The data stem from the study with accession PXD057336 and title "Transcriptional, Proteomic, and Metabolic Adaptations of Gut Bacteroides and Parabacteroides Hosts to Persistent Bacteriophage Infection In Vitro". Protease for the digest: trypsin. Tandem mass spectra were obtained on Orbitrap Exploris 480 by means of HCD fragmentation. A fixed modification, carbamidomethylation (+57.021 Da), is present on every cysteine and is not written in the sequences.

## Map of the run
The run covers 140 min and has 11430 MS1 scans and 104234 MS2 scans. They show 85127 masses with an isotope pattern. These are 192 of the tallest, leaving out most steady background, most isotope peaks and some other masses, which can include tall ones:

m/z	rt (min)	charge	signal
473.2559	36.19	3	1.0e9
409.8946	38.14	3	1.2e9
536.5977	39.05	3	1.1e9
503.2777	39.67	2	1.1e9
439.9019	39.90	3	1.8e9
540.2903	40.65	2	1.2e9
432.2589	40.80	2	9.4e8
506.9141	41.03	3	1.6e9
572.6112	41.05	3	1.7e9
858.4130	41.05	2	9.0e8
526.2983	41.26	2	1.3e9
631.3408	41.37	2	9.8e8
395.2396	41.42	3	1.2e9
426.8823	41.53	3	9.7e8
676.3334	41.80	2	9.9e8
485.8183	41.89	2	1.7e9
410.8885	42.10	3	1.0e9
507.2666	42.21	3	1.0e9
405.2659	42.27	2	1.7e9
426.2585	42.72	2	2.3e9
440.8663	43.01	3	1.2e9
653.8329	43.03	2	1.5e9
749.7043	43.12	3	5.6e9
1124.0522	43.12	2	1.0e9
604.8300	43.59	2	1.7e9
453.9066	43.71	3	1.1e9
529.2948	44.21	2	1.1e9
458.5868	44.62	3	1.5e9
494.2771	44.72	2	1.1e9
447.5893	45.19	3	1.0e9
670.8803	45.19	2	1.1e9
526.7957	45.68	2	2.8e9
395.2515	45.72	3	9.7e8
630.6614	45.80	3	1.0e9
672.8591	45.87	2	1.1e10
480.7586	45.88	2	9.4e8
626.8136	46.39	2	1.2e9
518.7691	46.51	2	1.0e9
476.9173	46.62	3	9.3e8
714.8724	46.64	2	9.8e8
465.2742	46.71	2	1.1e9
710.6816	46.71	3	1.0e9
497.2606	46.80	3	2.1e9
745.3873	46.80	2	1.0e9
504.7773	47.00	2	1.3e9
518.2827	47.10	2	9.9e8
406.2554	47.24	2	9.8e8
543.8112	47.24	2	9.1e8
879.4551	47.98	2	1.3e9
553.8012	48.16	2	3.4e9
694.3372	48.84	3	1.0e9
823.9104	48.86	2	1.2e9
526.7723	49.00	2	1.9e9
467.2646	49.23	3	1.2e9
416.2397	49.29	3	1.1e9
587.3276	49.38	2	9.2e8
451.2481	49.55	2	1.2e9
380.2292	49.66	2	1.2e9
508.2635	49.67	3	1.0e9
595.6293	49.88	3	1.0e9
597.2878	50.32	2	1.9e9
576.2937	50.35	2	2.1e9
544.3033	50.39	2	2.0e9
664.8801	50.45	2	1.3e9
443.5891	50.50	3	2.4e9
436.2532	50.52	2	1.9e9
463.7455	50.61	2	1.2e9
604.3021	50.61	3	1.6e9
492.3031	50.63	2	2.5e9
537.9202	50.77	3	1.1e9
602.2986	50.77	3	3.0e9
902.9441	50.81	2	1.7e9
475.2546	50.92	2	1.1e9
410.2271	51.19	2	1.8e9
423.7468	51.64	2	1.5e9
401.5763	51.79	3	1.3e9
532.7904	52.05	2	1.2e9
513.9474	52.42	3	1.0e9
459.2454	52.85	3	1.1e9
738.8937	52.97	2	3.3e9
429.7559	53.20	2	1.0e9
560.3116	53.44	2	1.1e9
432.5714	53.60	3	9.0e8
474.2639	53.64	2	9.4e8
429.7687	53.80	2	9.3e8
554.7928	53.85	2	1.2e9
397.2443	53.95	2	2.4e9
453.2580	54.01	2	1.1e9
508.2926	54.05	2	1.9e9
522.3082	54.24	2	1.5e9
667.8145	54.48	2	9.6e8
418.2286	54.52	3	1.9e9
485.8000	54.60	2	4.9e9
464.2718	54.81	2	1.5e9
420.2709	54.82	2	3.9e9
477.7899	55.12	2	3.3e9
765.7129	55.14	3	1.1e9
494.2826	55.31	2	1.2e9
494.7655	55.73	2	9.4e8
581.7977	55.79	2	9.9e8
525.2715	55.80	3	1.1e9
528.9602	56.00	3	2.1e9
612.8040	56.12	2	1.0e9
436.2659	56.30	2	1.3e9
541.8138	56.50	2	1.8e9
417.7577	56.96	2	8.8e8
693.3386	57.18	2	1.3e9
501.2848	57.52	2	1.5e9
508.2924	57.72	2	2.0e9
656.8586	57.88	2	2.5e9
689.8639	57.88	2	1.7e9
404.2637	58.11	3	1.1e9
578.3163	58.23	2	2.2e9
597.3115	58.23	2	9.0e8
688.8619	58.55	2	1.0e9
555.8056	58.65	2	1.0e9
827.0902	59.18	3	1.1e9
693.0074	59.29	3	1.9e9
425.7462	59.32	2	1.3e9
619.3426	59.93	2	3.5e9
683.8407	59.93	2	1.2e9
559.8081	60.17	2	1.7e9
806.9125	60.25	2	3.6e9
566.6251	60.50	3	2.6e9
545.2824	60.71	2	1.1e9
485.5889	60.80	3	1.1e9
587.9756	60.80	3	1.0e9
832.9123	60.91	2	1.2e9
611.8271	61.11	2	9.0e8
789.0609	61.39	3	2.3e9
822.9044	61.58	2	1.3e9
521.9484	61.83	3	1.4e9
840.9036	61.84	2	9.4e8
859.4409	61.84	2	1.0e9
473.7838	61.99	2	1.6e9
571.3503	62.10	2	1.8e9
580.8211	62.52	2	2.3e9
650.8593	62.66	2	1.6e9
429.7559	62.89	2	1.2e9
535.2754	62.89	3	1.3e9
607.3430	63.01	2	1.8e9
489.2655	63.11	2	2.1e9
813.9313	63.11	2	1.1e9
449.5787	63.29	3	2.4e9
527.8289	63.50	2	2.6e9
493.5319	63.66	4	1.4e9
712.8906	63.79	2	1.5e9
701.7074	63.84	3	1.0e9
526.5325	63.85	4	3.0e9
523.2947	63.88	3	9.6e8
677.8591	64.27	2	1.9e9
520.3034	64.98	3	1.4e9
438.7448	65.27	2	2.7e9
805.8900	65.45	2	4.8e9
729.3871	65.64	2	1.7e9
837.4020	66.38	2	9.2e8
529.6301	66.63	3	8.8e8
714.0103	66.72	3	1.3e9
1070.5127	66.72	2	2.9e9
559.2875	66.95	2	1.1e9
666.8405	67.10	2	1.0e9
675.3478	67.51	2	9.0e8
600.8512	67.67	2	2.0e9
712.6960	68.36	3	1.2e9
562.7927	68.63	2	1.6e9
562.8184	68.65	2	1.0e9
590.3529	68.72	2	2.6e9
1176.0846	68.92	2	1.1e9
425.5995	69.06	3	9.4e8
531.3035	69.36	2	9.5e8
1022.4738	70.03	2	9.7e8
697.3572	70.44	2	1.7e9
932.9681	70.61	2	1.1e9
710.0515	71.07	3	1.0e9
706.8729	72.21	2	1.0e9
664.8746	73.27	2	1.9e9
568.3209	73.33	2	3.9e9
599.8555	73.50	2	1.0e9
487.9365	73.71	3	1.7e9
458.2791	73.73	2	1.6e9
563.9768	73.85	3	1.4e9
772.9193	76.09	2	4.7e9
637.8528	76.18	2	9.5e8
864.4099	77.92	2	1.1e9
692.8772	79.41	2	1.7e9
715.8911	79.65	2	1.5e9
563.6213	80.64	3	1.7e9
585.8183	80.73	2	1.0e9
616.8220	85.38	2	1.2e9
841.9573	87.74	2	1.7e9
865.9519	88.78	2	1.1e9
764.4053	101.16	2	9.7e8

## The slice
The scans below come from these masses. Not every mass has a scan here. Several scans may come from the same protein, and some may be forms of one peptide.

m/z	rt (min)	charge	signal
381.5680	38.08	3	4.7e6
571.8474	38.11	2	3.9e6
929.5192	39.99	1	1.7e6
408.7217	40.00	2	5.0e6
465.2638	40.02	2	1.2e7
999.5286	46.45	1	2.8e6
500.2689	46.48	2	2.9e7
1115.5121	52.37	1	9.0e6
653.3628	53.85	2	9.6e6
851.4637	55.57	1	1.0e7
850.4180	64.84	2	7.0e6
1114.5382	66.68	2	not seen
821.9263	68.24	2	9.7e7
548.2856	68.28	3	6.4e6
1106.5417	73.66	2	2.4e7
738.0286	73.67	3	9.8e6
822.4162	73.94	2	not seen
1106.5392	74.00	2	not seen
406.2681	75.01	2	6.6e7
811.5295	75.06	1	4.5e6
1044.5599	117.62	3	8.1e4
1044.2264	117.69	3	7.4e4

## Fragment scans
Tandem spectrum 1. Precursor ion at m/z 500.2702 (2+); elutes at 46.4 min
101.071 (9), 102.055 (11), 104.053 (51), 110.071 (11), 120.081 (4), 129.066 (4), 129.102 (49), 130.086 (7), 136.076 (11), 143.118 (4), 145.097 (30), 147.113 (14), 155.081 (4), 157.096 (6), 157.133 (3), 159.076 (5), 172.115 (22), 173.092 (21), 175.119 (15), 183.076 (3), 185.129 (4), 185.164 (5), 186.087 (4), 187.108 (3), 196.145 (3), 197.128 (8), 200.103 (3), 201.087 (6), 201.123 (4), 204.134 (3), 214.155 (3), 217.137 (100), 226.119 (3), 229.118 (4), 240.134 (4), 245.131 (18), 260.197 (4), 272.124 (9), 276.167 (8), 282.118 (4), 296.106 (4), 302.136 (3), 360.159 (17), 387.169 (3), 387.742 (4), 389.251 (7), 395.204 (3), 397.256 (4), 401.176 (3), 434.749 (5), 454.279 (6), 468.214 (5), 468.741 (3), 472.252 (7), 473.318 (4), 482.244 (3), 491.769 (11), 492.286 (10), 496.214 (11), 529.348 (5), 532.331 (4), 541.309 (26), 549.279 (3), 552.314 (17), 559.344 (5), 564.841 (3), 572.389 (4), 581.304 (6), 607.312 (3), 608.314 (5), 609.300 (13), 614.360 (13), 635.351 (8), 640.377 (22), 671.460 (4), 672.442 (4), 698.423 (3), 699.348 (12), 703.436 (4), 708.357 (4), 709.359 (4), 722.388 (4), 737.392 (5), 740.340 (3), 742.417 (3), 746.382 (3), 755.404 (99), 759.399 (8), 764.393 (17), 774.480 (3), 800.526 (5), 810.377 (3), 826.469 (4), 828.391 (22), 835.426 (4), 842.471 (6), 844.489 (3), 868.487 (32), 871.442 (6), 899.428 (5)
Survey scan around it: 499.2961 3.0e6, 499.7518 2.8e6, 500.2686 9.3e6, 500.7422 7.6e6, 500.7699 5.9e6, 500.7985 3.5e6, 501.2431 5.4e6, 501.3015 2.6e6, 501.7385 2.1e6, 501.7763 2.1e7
Putative peptide: MLDVSGHLK 99%
Source protein: Xylulose kinase (xylB_1, A0A6N2SP72, Bacteroides intestinalis)
Annotated peaks: 104.053 [immonium M], 110.071 [immonium H], 129.102 [y1-H2O], 130.086 [y1-NH3], 147.113 [y1], 187.108 [VS internal], 201.123 [LD-CO internal], 217.137 [a2], 229.118 [LD internal], 245.131 [b2], 260.197 [y2], 282.118 [SGH internal], 360.159 [b3], 395.204 [SGHL internal], 397.256 [y3], 434.749 [y8++], 454.279 [y4], 541.309 [y5], 640.377 [y6], 737.392 [y7-H2O], 740.340 [b7], 755.404 [y7], 868.487 [y8]
Likely interfering peptide: TAEM(ox)YLTR, charge 2, m/z 500.74; its peaks: 173.092 [b2], 175.119 [y1], 276.167 [y2], 302.136 [b3], 389.251 [y3], 552.314 [y4], 699.348 [y5], 828.391 [y6], 899.428 [y7]

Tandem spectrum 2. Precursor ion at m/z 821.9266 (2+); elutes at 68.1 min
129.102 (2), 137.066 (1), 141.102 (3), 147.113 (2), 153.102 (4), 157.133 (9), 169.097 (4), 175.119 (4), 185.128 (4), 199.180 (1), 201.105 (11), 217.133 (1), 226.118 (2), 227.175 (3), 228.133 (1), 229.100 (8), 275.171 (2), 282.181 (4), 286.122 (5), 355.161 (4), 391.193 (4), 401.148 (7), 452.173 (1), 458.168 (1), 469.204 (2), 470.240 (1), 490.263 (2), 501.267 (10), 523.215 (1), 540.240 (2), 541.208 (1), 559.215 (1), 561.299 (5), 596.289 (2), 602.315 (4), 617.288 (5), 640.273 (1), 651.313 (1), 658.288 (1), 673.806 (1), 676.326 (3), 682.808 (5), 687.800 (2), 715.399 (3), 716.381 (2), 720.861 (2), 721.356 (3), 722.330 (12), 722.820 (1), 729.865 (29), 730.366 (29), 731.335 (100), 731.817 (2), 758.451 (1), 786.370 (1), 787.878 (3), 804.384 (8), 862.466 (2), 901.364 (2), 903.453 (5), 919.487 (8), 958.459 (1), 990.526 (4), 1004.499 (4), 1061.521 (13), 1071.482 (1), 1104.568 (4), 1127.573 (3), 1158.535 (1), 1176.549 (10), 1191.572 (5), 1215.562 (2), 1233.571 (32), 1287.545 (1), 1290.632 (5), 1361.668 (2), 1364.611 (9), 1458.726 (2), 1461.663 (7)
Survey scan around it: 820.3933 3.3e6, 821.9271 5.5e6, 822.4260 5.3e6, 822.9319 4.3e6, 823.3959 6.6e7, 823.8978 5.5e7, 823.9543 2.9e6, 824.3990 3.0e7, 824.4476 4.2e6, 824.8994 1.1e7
Putative peptide: ALPAGENAGFLTPEGAK 99%
Source protein: Xylulose kinase (xylB_1, A0A6N2SP72, Bacteroides intestinalis)
Annotated peaks: 129.102 [y1-H2O], 147.113 [y1], 157.133 [a2], 185.128 [b2], 226.118 [PAG internal], 275.171 [y3], 282.181 [b3], 355.161 [PAGE internal], 469.204 [PAGEN internal], 501.267 [y5], 540.240 [PAGENA internal], 602.315 [y6], 715.399 [y7], 720.861 [y15-H2O++], 721.356 [y15-NH3++], 729.865 [y15++], 730.366 [y15++ 13C], 862.466 [y8], 919.487 [y9], 990.526 [y10], 1104.568 [y11], 1290.632 [y13], 1361.668 [y14], 1458.726 [y15]

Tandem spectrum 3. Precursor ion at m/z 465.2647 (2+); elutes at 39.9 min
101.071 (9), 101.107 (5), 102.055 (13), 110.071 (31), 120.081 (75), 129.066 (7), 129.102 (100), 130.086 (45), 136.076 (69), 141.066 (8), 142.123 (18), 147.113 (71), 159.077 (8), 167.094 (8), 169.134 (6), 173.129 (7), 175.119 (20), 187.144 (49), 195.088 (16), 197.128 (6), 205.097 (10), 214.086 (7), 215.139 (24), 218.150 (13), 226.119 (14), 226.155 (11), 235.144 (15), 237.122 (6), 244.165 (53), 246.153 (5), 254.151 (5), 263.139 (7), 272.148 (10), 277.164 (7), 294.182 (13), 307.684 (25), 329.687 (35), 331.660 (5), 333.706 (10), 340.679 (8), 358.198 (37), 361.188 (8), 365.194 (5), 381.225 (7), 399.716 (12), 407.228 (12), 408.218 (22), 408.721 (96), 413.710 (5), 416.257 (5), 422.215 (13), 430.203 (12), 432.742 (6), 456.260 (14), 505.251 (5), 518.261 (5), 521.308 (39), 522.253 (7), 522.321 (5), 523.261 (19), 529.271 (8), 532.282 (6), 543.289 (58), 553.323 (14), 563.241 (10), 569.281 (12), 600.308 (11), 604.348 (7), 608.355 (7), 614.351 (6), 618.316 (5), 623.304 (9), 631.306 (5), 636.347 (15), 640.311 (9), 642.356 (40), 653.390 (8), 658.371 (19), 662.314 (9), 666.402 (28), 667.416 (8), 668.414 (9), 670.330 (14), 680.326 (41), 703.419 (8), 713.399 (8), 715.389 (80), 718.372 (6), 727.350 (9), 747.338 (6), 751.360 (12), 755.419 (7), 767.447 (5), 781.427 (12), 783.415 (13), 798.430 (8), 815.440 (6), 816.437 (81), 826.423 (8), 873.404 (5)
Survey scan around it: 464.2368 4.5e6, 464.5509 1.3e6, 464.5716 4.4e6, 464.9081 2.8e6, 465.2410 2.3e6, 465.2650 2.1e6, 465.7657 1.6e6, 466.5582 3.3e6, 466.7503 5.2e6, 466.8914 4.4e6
Putative peptide: ITGHGGLFK 99%
Source protein: Xylulose kinase (xylB_1, A0A6N2SP72, Bacteroides intestinalis)
Annotated peaks: 101.107 [immonium K], 110.071 [immonium H], 120.081 [immonium F], 129.102 [y1-H2O], 130.086 [y1-NH3], 141.066 [TG-H2O internal], 147.113 [y1], 159.077 [TG internal], 167.094 [GH-CO internal], 187.144 [a2], 195.088 [GH internal], 197.128 [b2-H2O], 215.139 [b2], 244.165 [a3], 254.151 [b3-H2O], 294.182 [y2], 329.687 [y6++], 358.198 [y7++], 365.194 [HGGL internal], 399.716 [y8-H2O++], 408.721 [y8++], 456.260 [parent-H2O++], 505.251 [b6-H2O], 521.308 [y5], 523.261 [b6], 608.355 [a7], 636.347 [b7], 658.371 [y6], 715.389 [y7], 755.419 [a8], 783.415 [b8], 798.430 [y8-H2O], 816.437 [y8]

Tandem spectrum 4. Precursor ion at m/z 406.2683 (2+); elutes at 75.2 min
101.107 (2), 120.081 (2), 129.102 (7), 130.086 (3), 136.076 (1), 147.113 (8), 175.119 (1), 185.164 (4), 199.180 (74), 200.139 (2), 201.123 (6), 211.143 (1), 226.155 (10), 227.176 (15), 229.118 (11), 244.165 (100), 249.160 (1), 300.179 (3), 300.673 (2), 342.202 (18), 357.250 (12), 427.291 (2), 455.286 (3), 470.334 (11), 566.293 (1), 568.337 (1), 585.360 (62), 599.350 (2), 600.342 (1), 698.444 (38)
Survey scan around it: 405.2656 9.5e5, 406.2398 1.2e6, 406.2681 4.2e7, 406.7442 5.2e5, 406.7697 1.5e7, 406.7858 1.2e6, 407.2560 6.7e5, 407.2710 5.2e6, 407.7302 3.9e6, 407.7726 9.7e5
Putative peptide: LLDILPK 90%
Source protein: Xylulose kinase (xylB_1, A0A6N2SP72, Bacteroides intestinalis)
Annotated peaks: 101.107 [immonium K], 129.102 [y1-H2O], 130.086 [y1-NH3], 147.113 [y1], 199.180 [a2], 201.123 [LD-CO internal], 211.143 [LP internal], 226.155 [y2-H2O], 227.176 [b2], 229.118 [LD internal], 244.165 [y2], 342.202 [b3], 357.250 [y3], 427.291 [a4], 455.286 [b4], 470.334 [y4], 568.337 [y5-NH3], 585.360 [y5], 698.444 [y6]

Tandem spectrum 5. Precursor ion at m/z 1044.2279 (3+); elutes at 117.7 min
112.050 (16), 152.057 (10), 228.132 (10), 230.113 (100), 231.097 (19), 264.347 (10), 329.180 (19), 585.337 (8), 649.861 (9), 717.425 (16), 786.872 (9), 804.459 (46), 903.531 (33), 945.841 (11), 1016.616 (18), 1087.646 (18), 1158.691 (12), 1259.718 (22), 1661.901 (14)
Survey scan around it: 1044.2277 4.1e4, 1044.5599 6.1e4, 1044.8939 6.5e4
Putative peptide: VQTATPTQTTAIGSLSGQETAAIVSAISAVTR 90%
Source protein: Oxaloacetate decarboxylase subunit gamma (ERS852429_01809, A0A173TYL6, Parabacteroides distasonis)
Annotated peaks: 228.132 [b2], 230.113 [QT internal], 231.097 [ET internal], 329.180 [b3], 717.425 [y7], 804.459 [y8], 903.531 [y9], 1016.616 [y10], 1087.646 [y11], 1158.691 [y12], 1259.718 [y13]

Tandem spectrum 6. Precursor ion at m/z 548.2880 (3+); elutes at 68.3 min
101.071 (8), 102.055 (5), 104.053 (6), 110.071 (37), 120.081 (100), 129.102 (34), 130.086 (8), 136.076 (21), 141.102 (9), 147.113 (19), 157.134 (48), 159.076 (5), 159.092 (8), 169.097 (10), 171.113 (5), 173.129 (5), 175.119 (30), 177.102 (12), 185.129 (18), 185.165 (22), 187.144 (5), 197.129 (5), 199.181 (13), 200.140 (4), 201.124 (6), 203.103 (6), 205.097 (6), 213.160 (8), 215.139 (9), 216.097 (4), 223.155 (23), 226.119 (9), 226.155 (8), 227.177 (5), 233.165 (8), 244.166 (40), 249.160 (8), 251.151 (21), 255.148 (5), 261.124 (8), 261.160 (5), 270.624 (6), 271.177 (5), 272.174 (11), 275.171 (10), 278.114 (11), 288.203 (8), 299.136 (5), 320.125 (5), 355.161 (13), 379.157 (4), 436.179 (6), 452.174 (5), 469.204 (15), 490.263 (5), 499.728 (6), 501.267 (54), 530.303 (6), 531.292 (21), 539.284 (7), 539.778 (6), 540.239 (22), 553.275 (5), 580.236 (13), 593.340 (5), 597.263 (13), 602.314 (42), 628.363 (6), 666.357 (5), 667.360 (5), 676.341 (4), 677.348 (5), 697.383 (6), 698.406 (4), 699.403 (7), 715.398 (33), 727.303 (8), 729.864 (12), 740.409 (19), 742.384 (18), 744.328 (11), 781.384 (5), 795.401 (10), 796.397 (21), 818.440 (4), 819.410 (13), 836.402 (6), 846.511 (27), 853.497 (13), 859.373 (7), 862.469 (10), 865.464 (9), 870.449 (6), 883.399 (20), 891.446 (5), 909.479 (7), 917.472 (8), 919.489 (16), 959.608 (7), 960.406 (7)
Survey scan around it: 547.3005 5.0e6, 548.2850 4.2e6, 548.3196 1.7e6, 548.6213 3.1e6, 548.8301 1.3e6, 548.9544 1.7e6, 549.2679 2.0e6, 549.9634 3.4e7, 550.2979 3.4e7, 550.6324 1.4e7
The same neutral mass as scan 2, in a different charge state and at about the same time. Shared peaks include that scan's y1, y3, y5, y6, y7, y8, y9 and y15++.
Putative peptide: ALPAGENAGFLTPEGAK 99%
Source protein: Xylulose kinase (xylB_1, A0A6N2SP72, Bacteroides intestinalis)
Annotated peaks: 102.055 [immonium E], 120.081 [immonium F], 129.102 [y1-H2O], 130.086 [y1-NH3], 147.113 [y1], 157.134 [a2], 185.129 [b2], 200.140 [y2-H2O], 201.124 [y2-NH3], 226.119 [PAG internal], 275.171 [y3], 355.161 [PAGE internal], 469.204 [PAGEN internal], 501.267 [y5], 539.284 [b6], 540.239 [PAGENA internal], 602.314 [y6], 697.383 [y7-H2O], 715.398 [y7], 729.864 [y15++], 781.384 [b9], 862.469 [y8], 919.489 [y9]

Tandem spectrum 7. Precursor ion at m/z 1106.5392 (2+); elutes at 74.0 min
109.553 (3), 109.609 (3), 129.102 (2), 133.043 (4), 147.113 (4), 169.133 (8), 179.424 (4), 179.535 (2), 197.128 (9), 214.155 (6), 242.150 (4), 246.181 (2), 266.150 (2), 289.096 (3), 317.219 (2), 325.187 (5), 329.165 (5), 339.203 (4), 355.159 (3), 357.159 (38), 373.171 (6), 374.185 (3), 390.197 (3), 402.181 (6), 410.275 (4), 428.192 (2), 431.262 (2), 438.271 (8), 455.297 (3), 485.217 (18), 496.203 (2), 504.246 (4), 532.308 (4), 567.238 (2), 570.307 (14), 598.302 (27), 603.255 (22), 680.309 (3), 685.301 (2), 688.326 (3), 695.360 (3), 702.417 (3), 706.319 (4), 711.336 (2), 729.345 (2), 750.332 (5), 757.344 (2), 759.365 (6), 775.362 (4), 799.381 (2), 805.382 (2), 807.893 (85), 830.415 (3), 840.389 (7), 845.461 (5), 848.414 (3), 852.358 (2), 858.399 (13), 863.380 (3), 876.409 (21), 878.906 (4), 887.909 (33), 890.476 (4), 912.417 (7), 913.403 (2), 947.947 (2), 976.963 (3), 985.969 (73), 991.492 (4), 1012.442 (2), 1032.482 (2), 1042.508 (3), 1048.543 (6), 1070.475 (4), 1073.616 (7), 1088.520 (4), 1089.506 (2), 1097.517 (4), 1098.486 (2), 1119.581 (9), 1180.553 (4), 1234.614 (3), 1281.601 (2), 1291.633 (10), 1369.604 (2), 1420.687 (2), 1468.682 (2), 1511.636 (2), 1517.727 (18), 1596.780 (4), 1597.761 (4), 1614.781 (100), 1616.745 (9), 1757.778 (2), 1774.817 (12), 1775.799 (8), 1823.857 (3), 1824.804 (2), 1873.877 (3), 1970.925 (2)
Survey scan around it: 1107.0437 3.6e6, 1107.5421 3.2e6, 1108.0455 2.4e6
Putative peptide: AGIPVCPPEGDAGTGMVATNAVK 99%
Source protein: Xylulose kinase (xylB_1, A0A6N2SP72, Bacteroides intestinalis)
Annotated peaks: 129.102 [y1-H2O], 133.043 [immonium C(cam)], 147.113 [y1], 169.133 [PV-CO internal], 197.128 [PV internal], 214.155 [a3], 242.150 [b3], 246.181 [y2], 317.219 [y3], 339.203 [b4], 357.159 [PVC internal], 410.275 [a5], 431.262 [y4], 438.271 [b5], 496.203 [PPEGD internal], 532.308 [y5], 567.238 [PPEGDA internal], 570.307 [a6], 598.302 [b6], 680.309 [PVCPPE internal], 695.360 [b7], 702.417 [y7], 759.365 [y16++], 799.381 [y17-NH3++], 807.893 [y17++], 878.906 [y18-H2O++], 887.909 [y18++], 890.476 [y9], 976.963 [y20-H2O++], 985.969 [y20++], 1042.508 [y21++], 1048.543 [y11], 1119.581 [y12], 1234.614 [y13], 1291.633 [y14], 1420.687 [y15], 1517.727 [y16], 1596.780 [y17-H2O], 1597.761 [y17-NH3], 1614.781 [y17], 1757.778 [y18-NH3], 1774.817 [y18], 1873.877 [y19], 1970.925 [y20]

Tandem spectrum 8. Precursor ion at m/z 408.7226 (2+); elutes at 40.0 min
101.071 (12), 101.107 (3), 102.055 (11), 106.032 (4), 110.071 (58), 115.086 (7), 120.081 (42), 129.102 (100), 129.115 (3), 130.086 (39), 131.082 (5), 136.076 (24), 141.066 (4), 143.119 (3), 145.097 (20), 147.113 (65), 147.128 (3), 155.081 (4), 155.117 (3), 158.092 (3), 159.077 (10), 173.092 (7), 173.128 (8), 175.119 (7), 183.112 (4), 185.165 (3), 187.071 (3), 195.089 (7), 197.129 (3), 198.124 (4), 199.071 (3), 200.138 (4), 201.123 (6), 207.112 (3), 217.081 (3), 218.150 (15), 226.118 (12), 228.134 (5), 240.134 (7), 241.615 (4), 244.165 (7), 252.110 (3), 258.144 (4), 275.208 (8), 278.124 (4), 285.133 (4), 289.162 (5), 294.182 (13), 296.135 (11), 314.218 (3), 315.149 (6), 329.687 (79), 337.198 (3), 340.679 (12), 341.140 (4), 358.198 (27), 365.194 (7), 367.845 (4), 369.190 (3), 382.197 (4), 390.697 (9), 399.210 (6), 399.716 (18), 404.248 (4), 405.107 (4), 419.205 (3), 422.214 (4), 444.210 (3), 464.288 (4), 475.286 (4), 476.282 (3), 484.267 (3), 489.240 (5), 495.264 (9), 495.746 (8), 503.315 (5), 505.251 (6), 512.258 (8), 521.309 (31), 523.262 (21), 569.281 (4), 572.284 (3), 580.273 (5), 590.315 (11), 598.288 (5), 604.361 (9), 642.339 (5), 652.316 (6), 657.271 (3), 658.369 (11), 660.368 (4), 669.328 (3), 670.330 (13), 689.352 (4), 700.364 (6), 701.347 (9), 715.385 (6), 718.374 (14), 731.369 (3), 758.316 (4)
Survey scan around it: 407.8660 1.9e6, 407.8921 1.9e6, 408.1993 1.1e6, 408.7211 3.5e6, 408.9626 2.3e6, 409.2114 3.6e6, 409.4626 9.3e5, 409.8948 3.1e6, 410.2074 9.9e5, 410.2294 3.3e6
Against scan 3, this peptide measures about 113.08 Da lighter. The two peak together, so the shorter may have broken off the longer in the ion source. Shared peaks include scan 3's y1, y2, y5, y6, y6++, y7 and y7++. Moved by the same mass: that scan's b7 to 523.262 (b6 here), b8 to 670.330 (b7 here).
Putative peptide: TGHGGLFK 99%
Source protein: Xylulose kinase (xylB_1, A0A6N2SP72, Bacteroides intestinalis)
Annotated peaks: 101.107 [immonium K], 110.071 [immonium H], 120.081 [immonium F], 129.102 [y1-H2O], 130.086 [y1-NH3], 131.082 [a2], 141.066 [b2-H2O], 147.113 [y1], 159.077 [b2], 195.089 [GH internal], 228.134 [GGL internal], 252.110 [GHG internal], 278.124 [b3-H2O], 294.182 [y2], 296.135 [b3], 329.687 [y6++], 358.198 [y7++], 365.194 [HGGL internal], 399.716 [parent-H2O++], 464.288 [y4], 495.264 [a6], 505.251 [b6-H2O], 521.309 [y5], 523.262 [b6], 642.339 [a7], 652.316 [b7-H2O], 658.369 [y6], 670.330 [b7], 715.385 [y7]

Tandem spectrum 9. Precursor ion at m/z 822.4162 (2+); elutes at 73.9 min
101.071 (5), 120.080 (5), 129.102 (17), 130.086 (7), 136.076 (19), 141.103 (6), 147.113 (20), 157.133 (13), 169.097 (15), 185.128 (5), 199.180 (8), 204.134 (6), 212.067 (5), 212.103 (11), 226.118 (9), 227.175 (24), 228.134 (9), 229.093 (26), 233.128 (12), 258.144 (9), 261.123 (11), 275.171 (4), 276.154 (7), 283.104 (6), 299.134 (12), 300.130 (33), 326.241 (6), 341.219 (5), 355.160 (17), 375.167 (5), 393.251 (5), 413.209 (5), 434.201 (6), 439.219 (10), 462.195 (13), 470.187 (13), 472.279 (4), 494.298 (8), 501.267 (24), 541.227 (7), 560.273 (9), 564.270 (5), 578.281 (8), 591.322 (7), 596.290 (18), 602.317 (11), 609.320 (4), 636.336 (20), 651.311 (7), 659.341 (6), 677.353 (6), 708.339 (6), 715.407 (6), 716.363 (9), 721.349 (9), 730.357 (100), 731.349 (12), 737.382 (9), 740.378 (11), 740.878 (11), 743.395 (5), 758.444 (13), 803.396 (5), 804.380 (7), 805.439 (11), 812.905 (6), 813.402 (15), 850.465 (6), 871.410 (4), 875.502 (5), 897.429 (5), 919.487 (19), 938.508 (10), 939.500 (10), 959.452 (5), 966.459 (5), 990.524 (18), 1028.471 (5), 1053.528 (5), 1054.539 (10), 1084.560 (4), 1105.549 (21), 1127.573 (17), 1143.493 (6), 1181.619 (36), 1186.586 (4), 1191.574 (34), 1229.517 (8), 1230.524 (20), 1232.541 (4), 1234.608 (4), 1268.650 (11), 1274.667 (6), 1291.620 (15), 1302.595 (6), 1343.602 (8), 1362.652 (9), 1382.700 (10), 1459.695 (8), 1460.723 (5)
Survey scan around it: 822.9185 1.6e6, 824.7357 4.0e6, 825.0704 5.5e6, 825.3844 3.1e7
Compared with scan 6, this peptide measures about 0.98 Da heavier. Shared peaks include that scan's b2, y1, y3, y5, y6 and y9. Shifted by that mass, divided by the ion's charge: scan 6's y15++ to 730.357.
Putative peptide: ALPAGEN(deam)AGFLTPEGAK 99%
Source protein: Xylulose kinase (xylB_1, A0A6N2SP72, Bacteroides intestinalis)
Annotated peaks: 120.080 [immonium F], 129.102 [y1-H2O], 130.086 [y1-NH3], 147.113 [y1], 157.133 [a2], 185.128 [b2], 226.118 [PAG internal], 258.144 [y3-NH3], 275.171 [y3], 355.160 [PAGE internal], 470.187 [PAGEN(deam) internal], 501.267 [y5], 541.227 [PAGEN(deam)A internal], 602.317 [y6], 721.349 [y15-H2O++], 730.357 [y15++], 919.487 [y9], 990.524 [y10], 1105.549 [y11], 1291.620 [y13], 1362.652 [y14], 1459.695 [y15]

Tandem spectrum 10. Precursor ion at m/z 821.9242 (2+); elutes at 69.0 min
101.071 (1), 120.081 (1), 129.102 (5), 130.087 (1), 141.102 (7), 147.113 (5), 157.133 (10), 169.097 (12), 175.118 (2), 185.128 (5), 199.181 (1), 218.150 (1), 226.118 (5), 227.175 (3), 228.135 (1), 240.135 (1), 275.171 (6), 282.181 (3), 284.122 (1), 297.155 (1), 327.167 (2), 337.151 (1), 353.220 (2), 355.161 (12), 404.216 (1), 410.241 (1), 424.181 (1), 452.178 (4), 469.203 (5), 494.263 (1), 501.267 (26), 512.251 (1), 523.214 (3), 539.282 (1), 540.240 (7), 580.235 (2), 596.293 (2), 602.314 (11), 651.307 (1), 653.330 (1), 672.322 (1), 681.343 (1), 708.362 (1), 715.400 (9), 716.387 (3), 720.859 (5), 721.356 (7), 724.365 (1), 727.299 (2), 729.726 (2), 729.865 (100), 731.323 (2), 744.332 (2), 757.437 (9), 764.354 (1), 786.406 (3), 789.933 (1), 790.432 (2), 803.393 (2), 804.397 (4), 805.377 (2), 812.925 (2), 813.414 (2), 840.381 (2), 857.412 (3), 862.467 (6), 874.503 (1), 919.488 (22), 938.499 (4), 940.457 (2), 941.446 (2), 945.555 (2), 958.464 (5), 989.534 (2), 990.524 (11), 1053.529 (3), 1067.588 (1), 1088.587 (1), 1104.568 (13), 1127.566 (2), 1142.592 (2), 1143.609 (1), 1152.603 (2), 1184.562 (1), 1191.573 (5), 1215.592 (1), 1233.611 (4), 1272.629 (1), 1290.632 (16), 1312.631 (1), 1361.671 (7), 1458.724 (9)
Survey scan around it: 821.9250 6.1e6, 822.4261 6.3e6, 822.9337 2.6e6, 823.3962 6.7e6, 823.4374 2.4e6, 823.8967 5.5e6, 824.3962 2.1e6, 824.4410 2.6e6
Same precursor as scan 2. Shared peaks include scan 2's y8, y9, y10, y11, y13, y14, y15 and y15++.
Putative peptide: ALPAGENAGFLTPEGAK 99%
Source protein: Xylulose kinase (xylB_1, A0A6N2SP72, Bacteroides intestinalis)
Annotated peaks: 120.081 [immonium F], 129.102 [y1-H2O], 130.087 [y1-NH3], 141.102 [PA-CO internal], 147.113 [y1], 157.133 [a2], 169.097 [PA internal], 185.128 [b2], 218.150 [y2], 226.118 [PAG internal], 275.171 [y3], 282.181 [b3], 284.122 [PEG internal], 353.220 [b4], 355.161 [PAGE internal], 404.216 [y4], 410.241 [b5], 469.203 [PAGEN internal], 501.267 [y5], 539.282 [b6], 540.240 [PAGENA internal], 602.314 [y6], 653.330 [b7], 681.343 [y14++], 715.400 [y7], 720.859 [y15-H2O++], 721.356 [y15-NH3++], 724.365 [b8], 729.865 [y15++], 764.354 [b9-NH3], 786.406 [y16++], 812.925 [parent-H2O++], 813.414 [parent-NH3++], 862.467 [y8], 919.488 [y9], 990.524 [y10], 1104.568 [y11], 1142.592 [b12], 1215.592 [y12-H2O], 1233.611 [y12], 1272.629 [y13-H2O], 1290.632 [y13], 1361.671 [y14], 1458.724 [y15]

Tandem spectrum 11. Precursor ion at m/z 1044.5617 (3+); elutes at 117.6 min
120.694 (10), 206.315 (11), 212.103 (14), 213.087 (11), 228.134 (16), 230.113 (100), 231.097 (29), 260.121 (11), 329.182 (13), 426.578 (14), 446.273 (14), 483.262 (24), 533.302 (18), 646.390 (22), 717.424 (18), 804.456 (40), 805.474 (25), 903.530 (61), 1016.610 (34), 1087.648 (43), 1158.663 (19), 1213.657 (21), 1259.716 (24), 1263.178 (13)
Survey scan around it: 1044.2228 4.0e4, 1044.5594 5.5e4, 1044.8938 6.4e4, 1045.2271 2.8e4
Putative peptide: VQTATPTQTTAIGSLSGQETAAIVSAISAVTR isolated at M+1 90%
Source protein: Oxaloacetate decarboxylase subunit gamma (ERS852429_01809, A0A173TYL6, Parabacteroides distasonis)
Annotated peaks: 212.103 [QT-H2O internal], 213.087 [ET-H2O internal], 228.134 [b2], 230.113 [QT internal], 231.097 [ET internal], 329.182 [b3], 446.273 [y4], 483.262 [b5-H2O], 533.302 [y5], 646.390 [y6], 717.424 [y7], 804.456 [y8], 903.530 [y9], 1016.610 [y10], 1087.648 [y11], 1213.657 [b12], 1259.716 [y13]

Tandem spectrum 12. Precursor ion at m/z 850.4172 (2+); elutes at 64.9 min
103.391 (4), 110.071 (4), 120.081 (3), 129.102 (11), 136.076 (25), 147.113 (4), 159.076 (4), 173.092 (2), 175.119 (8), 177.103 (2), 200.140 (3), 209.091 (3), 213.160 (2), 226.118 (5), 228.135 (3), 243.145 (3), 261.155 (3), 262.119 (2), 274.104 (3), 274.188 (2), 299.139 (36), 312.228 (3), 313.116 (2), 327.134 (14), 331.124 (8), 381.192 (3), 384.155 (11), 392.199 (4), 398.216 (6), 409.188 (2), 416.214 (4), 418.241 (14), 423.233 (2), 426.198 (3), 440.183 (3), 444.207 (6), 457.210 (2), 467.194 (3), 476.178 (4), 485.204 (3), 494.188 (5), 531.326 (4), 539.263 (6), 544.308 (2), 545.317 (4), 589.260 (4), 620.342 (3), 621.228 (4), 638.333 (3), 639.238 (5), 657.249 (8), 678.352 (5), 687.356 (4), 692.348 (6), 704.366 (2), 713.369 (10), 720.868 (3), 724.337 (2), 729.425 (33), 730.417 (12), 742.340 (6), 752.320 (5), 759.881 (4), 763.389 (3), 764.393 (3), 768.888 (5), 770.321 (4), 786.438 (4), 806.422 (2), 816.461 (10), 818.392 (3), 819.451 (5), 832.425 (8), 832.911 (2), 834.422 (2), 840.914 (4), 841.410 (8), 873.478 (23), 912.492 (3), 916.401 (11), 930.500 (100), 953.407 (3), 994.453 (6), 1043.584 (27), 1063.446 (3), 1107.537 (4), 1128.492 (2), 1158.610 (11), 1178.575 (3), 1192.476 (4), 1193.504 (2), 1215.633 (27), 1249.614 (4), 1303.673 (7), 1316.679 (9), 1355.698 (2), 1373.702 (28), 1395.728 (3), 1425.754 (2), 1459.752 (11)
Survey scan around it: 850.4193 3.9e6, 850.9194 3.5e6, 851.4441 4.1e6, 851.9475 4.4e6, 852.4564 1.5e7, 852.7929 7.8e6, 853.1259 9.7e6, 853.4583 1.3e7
Putative peptide: YYGTGDIGGSPTIGSVR 90%; else YYGTGDIGGSPTLGSVR 10%
Source protein: Alpha-mannosidase (DWZ95_01155, A0A415NFZ9, Bacteroides intestinalis)
Annotated peaks (first sequence): 136.076 [immonium Y], 159.076 [GT internal], 175.119 [y1], 228.135 [IGG internal], 274.104 [TGD internal], 274.188 [y2], 299.139 [a2], 327.134 [b2], 331.124 [GTGD internal], 384.155 [b3], 418.241 [y4], 457.210 [a4], 467.194 [b4-H2O], 485.204 [b4], 531.326 [y5], 639.238 [b6-H2O], 657.249 [b6], 678.352 [y15-H2O++], 687.356 [y15++], 729.425 [y7], 752.320 [b7-H2O], 759.881 [y16-H2O++], 768.888 [y16++], 816.461 [y8], 841.410 [parent-H2O++], 873.478 [y9], 912.492 [y10-H2O], 930.500 [y10], 953.407 [b10-H2O], 1043.584 [y11], 1158.610 [y12], 1215.633 [y13], 1316.679 [y14], 1355.698 [y15-H2O], 1373.702 [y15]

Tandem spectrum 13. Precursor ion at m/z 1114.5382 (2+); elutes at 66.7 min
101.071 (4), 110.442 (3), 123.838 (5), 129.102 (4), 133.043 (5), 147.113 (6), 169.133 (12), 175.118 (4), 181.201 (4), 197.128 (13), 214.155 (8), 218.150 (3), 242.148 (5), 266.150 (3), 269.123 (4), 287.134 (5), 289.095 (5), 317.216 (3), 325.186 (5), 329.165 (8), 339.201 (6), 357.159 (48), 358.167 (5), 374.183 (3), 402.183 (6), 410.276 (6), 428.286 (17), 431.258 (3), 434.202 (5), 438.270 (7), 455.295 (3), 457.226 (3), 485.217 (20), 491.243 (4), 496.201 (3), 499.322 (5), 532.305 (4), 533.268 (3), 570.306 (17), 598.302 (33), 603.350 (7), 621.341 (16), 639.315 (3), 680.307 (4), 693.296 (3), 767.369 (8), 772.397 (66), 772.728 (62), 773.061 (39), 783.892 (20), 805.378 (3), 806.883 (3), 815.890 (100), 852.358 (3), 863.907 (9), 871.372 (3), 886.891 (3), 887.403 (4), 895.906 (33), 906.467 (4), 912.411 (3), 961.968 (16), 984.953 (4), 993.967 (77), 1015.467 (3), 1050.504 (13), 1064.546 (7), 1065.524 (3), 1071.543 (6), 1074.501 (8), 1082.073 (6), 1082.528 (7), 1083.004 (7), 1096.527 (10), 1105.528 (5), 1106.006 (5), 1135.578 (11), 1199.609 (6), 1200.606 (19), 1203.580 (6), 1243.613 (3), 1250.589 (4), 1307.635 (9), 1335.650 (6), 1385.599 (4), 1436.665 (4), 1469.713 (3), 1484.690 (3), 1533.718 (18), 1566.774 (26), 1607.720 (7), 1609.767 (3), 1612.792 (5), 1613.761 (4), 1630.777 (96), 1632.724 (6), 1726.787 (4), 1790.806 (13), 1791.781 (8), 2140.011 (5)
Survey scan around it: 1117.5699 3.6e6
Compared with scan 7, this peptide measures about 16.00 Da heavier. Recurring here: scan 7's b3, b4, b5, b6, y1, y3, y4 and y5. Moved by the same mass: scan 7's y9 to 906.467, y11 to 1064.546, y12 to 1135.578, y13 to 1250.589, y14 to 1307.635.
Putative peptide: AGIPVCPPEGDAGTGM(ox)VATNAVK 99%
Source protein: Xylulose kinase (xylB_1, A0A6N2SP72, Bacteroides intestinalis)
Annotated peaks: 101.071 [a2], 129.102 [y1-H2O], 133.043 [immonium C(cam)], 147.113 [y1], 169.133 [PV-CO internal], 197.128 [PV internal], 214.155 [a3], 242.148 [b3], 269.123 [ATN-H2O internal], 287.134 [ATN internal], 317.216 [y3], 339.201 [b4], 357.159 [PVC internal], 410.276 [a5], 431.258 [y4], 438.270 [b5], 496.201 [PPEGD internal], 532.305 [y5], 570.306 [a6], 598.302 [b6], 603.350 [y6], 680.307 [PVCPPE internal], 767.369 [y16++], 783.892 [y17-CH4SO++], 806.883 [y17-H2O++], 815.890 [y17++], 863.907 [y18-CH4SO++], 886.891 [y18-H2O++], 887.403 [y18-NH3++], 895.906 [y18++], 906.467 [y9], 961.968 [y20-CH4SO++], 984.953 [y20-H2O++], 993.967 [y20++], 1050.504 [y21++], 1064.546 [y11], 1105.528 [parent-H2O++], 1106.006 [parent-NH3++], 1135.578 [y12], 1250.589 [y13], 1307.635 [y14], 1436.665 [y15], 1469.713 [y16-CH4SO], 1533.718 [y16], 1566.774 [y17-CH4SO], 1607.720 [b17-H2O], 1612.792 [y17-H2O], 1613.761 [y17-NH3], 1630.777 [y17], 1790.806 [y18], 2140.011 [y22-NH3]

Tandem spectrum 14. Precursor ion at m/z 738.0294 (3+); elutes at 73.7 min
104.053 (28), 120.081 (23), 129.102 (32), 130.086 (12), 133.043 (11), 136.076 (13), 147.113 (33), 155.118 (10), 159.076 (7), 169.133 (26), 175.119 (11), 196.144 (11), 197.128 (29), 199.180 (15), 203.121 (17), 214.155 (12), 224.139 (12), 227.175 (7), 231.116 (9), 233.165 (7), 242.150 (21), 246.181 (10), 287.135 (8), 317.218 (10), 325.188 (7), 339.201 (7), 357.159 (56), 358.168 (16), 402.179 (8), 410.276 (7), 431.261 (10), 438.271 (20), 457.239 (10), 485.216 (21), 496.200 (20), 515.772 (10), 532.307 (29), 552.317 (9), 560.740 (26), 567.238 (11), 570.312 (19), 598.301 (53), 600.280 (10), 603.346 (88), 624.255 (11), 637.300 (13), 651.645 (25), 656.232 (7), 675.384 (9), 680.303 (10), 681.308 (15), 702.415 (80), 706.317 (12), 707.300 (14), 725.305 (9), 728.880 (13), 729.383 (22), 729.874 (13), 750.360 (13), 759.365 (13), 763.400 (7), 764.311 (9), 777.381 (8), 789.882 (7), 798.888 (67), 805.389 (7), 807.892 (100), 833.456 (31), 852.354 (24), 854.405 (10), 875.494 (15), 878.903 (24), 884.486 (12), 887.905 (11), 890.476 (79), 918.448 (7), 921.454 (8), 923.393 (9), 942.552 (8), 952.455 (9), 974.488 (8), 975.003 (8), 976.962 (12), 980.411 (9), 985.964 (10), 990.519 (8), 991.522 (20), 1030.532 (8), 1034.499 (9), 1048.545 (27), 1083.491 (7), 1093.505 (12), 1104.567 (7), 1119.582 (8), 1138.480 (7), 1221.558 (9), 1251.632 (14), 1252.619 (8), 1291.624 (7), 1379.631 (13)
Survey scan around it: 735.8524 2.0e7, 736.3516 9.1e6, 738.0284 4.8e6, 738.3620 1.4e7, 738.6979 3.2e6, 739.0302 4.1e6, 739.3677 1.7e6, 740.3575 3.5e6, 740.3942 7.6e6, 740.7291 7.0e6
Same neutral mass as scan 7, at another charge and at about the same time. The peaks in common include that scan's y9, y11, y12, y14, y16++, y17++, y18++ and y20++.
Putative peptide: AGIPVCPPEGDAGTGMVATNAVK 99%
Source protein: Xylulose kinase (xylB_1, A0A6N2SP72, Bacteroides intestinalis)
Annotated peaks: 104.053 [immonium M], 129.102 [y1-H2O], 130.086 [y1-NH3], 133.043 [immonium C(cam)], 147.113 [y1], 159.076 [GT internal], 169.133 [PV-CO internal], 197.128 [PV internal], 203.121 [MV-CO internal], 214.155 [a3], 224.139 [b3-H2O], 231.116 [MV internal], 242.150 [b3], 246.181 [y2], 287.135 [ATN internal], 317.218 [y3], 339.201 [b4], 357.159 [PVC internal], 410.276 [a5], 431.261 [y4], 438.271 [b5], 496.200 [PPEGD internal], 515.772 [y11-H2O++], 532.307 [y5], 567.238 [PPEGDA internal], 598.301 [b6], 603.346 [y6], 680.303 [PVCPPE internal], 702.415 [y7], 750.360 [y16-H2O++], 759.365 [y16++], 798.888 [y17-H2O++], 807.892 [y17++], 833.456 [y8], 878.903 [y18-H2O++], 887.905 [y18++], 890.476 [y9], 921.454 [b9], 974.488 [y10-NH3], 976.962 [y20-H2O++], 985.964 [y20++], 991.522 [y10], 1030.532 [y11-H2O], 1048.545 [y11], 1093.505 [b11], 1119.582 [y12], 1221.558 [b13], 1291.624 [y14], 1379.631 [b15]

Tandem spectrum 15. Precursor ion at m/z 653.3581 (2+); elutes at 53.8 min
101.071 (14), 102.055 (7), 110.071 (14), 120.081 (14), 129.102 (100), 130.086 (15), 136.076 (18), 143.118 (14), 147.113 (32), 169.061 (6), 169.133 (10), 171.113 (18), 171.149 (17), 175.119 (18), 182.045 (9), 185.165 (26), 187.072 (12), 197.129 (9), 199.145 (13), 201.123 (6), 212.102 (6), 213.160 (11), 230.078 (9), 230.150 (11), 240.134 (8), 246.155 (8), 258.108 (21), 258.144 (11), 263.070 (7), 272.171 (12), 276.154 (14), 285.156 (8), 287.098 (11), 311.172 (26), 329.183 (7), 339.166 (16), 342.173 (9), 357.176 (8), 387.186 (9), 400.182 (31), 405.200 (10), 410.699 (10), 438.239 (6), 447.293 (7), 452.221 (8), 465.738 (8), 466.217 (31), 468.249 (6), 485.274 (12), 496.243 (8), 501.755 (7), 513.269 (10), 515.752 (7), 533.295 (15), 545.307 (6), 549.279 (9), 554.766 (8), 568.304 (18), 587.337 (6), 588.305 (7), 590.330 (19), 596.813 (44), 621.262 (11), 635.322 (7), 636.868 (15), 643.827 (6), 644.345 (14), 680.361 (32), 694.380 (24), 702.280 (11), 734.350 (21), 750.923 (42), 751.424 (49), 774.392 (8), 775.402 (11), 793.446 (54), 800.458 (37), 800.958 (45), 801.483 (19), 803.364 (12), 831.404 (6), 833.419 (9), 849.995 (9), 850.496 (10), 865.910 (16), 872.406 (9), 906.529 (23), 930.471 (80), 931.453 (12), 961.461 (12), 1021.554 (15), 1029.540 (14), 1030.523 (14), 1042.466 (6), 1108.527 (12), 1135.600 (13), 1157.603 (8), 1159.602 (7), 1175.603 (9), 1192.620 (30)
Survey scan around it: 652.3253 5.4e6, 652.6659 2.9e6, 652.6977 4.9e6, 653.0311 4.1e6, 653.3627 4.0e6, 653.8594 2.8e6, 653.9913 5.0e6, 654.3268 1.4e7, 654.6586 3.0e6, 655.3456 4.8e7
Putative peptide: IGNDILFKEEK 99%
Source protein: Xylulose kinase (xylB_1, A0A6N2SP72, Bacteroides intestinalis)
Annotated peaks: 102.055 [immonium E], 120.081 [immonium F], 129.102 [y1-H2O], 130.086 [y1-NH3], 143.118 [a2], 147.113 [y1], 171.113 [b2], 258.144 [y2-H2O], 276.154 [y2], 285.156 [b3], 287.098 [GND internal], 387.186 [y3-H2O], 400.182 [b4], 405.200 [y3], 485.274 [a5], 496.243 [b5-NH3], 513.269 [b5], 533.295 [y4], 568.304 [y9++], 588.305 [y10-NH3++], 596.813 [y10++], 644.345 [parent-H2O++], 680.361 [y5], 793.446 [y6], 906.529 [y7], 1021.554 [y8], 1135.600 [y9], 1159.602 [b10], 1175.603 [y10-NH3], 1192.620 [y10]
Likely interfering peptide: TKADYSHQVPVIMDEAR, charge 3, m/z 653.99; its peaks: 175.119 [y1], 230.150 [b2], 246.155 [y2], 621.262 [y5], 734.350 [y6], 803.364 [b7], 833.419 [y7], 930.471 [y8], 1029.540 [y9], 1157.603 [y10]

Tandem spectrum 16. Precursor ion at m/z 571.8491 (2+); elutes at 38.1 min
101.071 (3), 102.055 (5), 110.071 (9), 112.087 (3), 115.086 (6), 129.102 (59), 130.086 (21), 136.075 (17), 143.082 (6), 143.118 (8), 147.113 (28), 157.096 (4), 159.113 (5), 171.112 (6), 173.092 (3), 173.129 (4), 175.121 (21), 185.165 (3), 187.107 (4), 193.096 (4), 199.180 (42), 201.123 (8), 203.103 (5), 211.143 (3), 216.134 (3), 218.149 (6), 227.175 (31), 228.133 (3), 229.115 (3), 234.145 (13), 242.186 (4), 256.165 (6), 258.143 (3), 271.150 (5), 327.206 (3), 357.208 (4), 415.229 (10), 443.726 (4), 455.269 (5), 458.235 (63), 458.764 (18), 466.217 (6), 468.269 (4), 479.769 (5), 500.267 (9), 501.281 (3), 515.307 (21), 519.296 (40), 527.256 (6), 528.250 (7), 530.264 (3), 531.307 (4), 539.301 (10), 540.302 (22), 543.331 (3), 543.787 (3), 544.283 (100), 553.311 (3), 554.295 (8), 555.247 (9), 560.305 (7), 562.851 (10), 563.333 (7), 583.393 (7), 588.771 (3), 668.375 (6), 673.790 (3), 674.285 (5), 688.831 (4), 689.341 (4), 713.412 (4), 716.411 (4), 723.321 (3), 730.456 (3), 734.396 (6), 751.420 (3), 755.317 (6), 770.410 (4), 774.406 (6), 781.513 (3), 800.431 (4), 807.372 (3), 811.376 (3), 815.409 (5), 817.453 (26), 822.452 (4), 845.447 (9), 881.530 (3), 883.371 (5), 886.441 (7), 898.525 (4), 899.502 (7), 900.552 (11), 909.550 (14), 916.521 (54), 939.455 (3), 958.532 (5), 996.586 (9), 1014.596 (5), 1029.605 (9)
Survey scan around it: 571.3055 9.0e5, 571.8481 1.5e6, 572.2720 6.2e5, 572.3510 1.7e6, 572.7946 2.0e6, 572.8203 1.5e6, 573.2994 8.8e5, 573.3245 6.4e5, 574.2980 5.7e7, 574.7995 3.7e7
Putative peptide: LLVTRPTQSK 99%
Source protein: Alpha-mannosidase (DWZ95_01155, A0A415NFZ9, Bacteroides intestinalis)
Annotated peaks: 101.071 [immonium Q], 112.087 [immonium R-NH3], 129.102 [y1-H2O], 130.086 [y1-NH3], 147.113 [y1], 199.180 [a2], 216.134 [y2-H2O], 227.175 [b2], 234.145 [y2], 458.764 [y8++], 515.307 [y9++], 560.305 [y5], 563.333 [parent-NH3++], 583.393 [b5], 716.411 [y6], 800.431 [y7-NH3], 817.453 [y7], 899.502 [y8-NH3], 909.550 [b8], 916.521 [y8], 996.586 [b9], 1029.605 [y9]
Likely interfering peptide: AALAM(ox)HAELAK, charge 2, m/z 571.31; its peaks: 143.082 [b2], 218.149 [y2], 256.165 [b3], 668.375 [y6], 811.376 [b8], 815.409 [y7], 886.441 [y8]

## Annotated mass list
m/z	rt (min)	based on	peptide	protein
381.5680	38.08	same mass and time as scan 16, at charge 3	LLVTRPTQSK	Alpha-mannosidase (A0A415NFZ9)
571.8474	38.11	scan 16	LLVTRPTQSK	Alpha-mannosidase (A0A415NFZ9)
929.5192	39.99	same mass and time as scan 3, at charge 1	ITGHGGLFK	Xylulose kinase (A0A6N2SP72)
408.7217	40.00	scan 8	TGHGGLFK	Xylulose kinase (A0A6N2SP72)
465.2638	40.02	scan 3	ITGHGGLFK	Xylulose kinase (A0A6N2SP72)
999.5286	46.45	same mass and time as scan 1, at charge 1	MLDVSGHLK	Xylulose kinase (A0A6N2SP72)
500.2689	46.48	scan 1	MLDVSGHLK	Xylulose kinase (A0A6N2SP72)
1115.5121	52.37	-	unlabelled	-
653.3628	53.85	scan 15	IGNDILFKEEK	Xylulose kinase (A0A6N2SP72)
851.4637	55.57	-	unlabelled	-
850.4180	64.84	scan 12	YYGTGDIGGSPTIGSVR	Alpha-mannosidase (A0A415NFZ9)
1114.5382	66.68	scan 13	AGIPVCPPEGDAGTGM(ox)VATNAVK	Xylulose kinase (A0A6N2SP72)
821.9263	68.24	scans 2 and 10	ALPAGENAGFLTPEGAK	Xylulose kinase (A0A6N2SP72)
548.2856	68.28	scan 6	ALPAGENAGFLTPEGAK	Xylulose kinase (A0A6N2SP72)
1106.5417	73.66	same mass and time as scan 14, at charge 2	AGIPVCPPEGDAGTGMVATNAVK	Xylulose kinase (A0A6N2SP72)
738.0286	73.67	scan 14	AGIPVCPPEGDAGTGMVATNAVK	Xylulose kinase (A0A6N2SP72)
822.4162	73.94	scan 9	ALPAGEN(deam)AGFLTPEGAK	Xylulose kinase (A0A6N2SP72)
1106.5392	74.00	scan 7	AGIPVCPPEGDAGTGMVATNAVK	Xylulose kinase (A0A6N2SP72)
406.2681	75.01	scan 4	LLDILPK	Xylulose kinase (A0A6N2SP72)
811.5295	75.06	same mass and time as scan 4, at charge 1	LLDILPK	Xylulose kinase (A0A6N2SP72)
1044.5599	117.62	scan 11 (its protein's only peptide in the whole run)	VQTATPTQTTAIGSLSGQETAAIVSAISAVTR isolated at M+1	Oxaloacetate decarboxylase subunit gamma (A0A173TYL6) (rests on one peptide)
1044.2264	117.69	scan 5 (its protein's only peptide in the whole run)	VQTATPTQTTAIGSLSGQETAAIVSAISAVTR	Oxaloacetate decarboxylase subunit gamma (A0A173TYL6) (rests on one peptide)

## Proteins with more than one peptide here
- Scans 1, 2, 3, 4, 6, 7, 8, 9, 10, 13, 14 and 15: 7 peptides of Xylulose kinase (xylB_1, A0A6N2SP72, Bacteroides intestinalis). These scans cover residues 216-271, 412-422 and 428-436 of its 532 residues.
- Scans 12 and 16: 2 peptides of Alpha-mannosidase (DWZ95_01155, A0A415NFZ9, Bacteroides intestinalis). These scans cover residues 270-286 and 1213-1222 of its 1235 residues.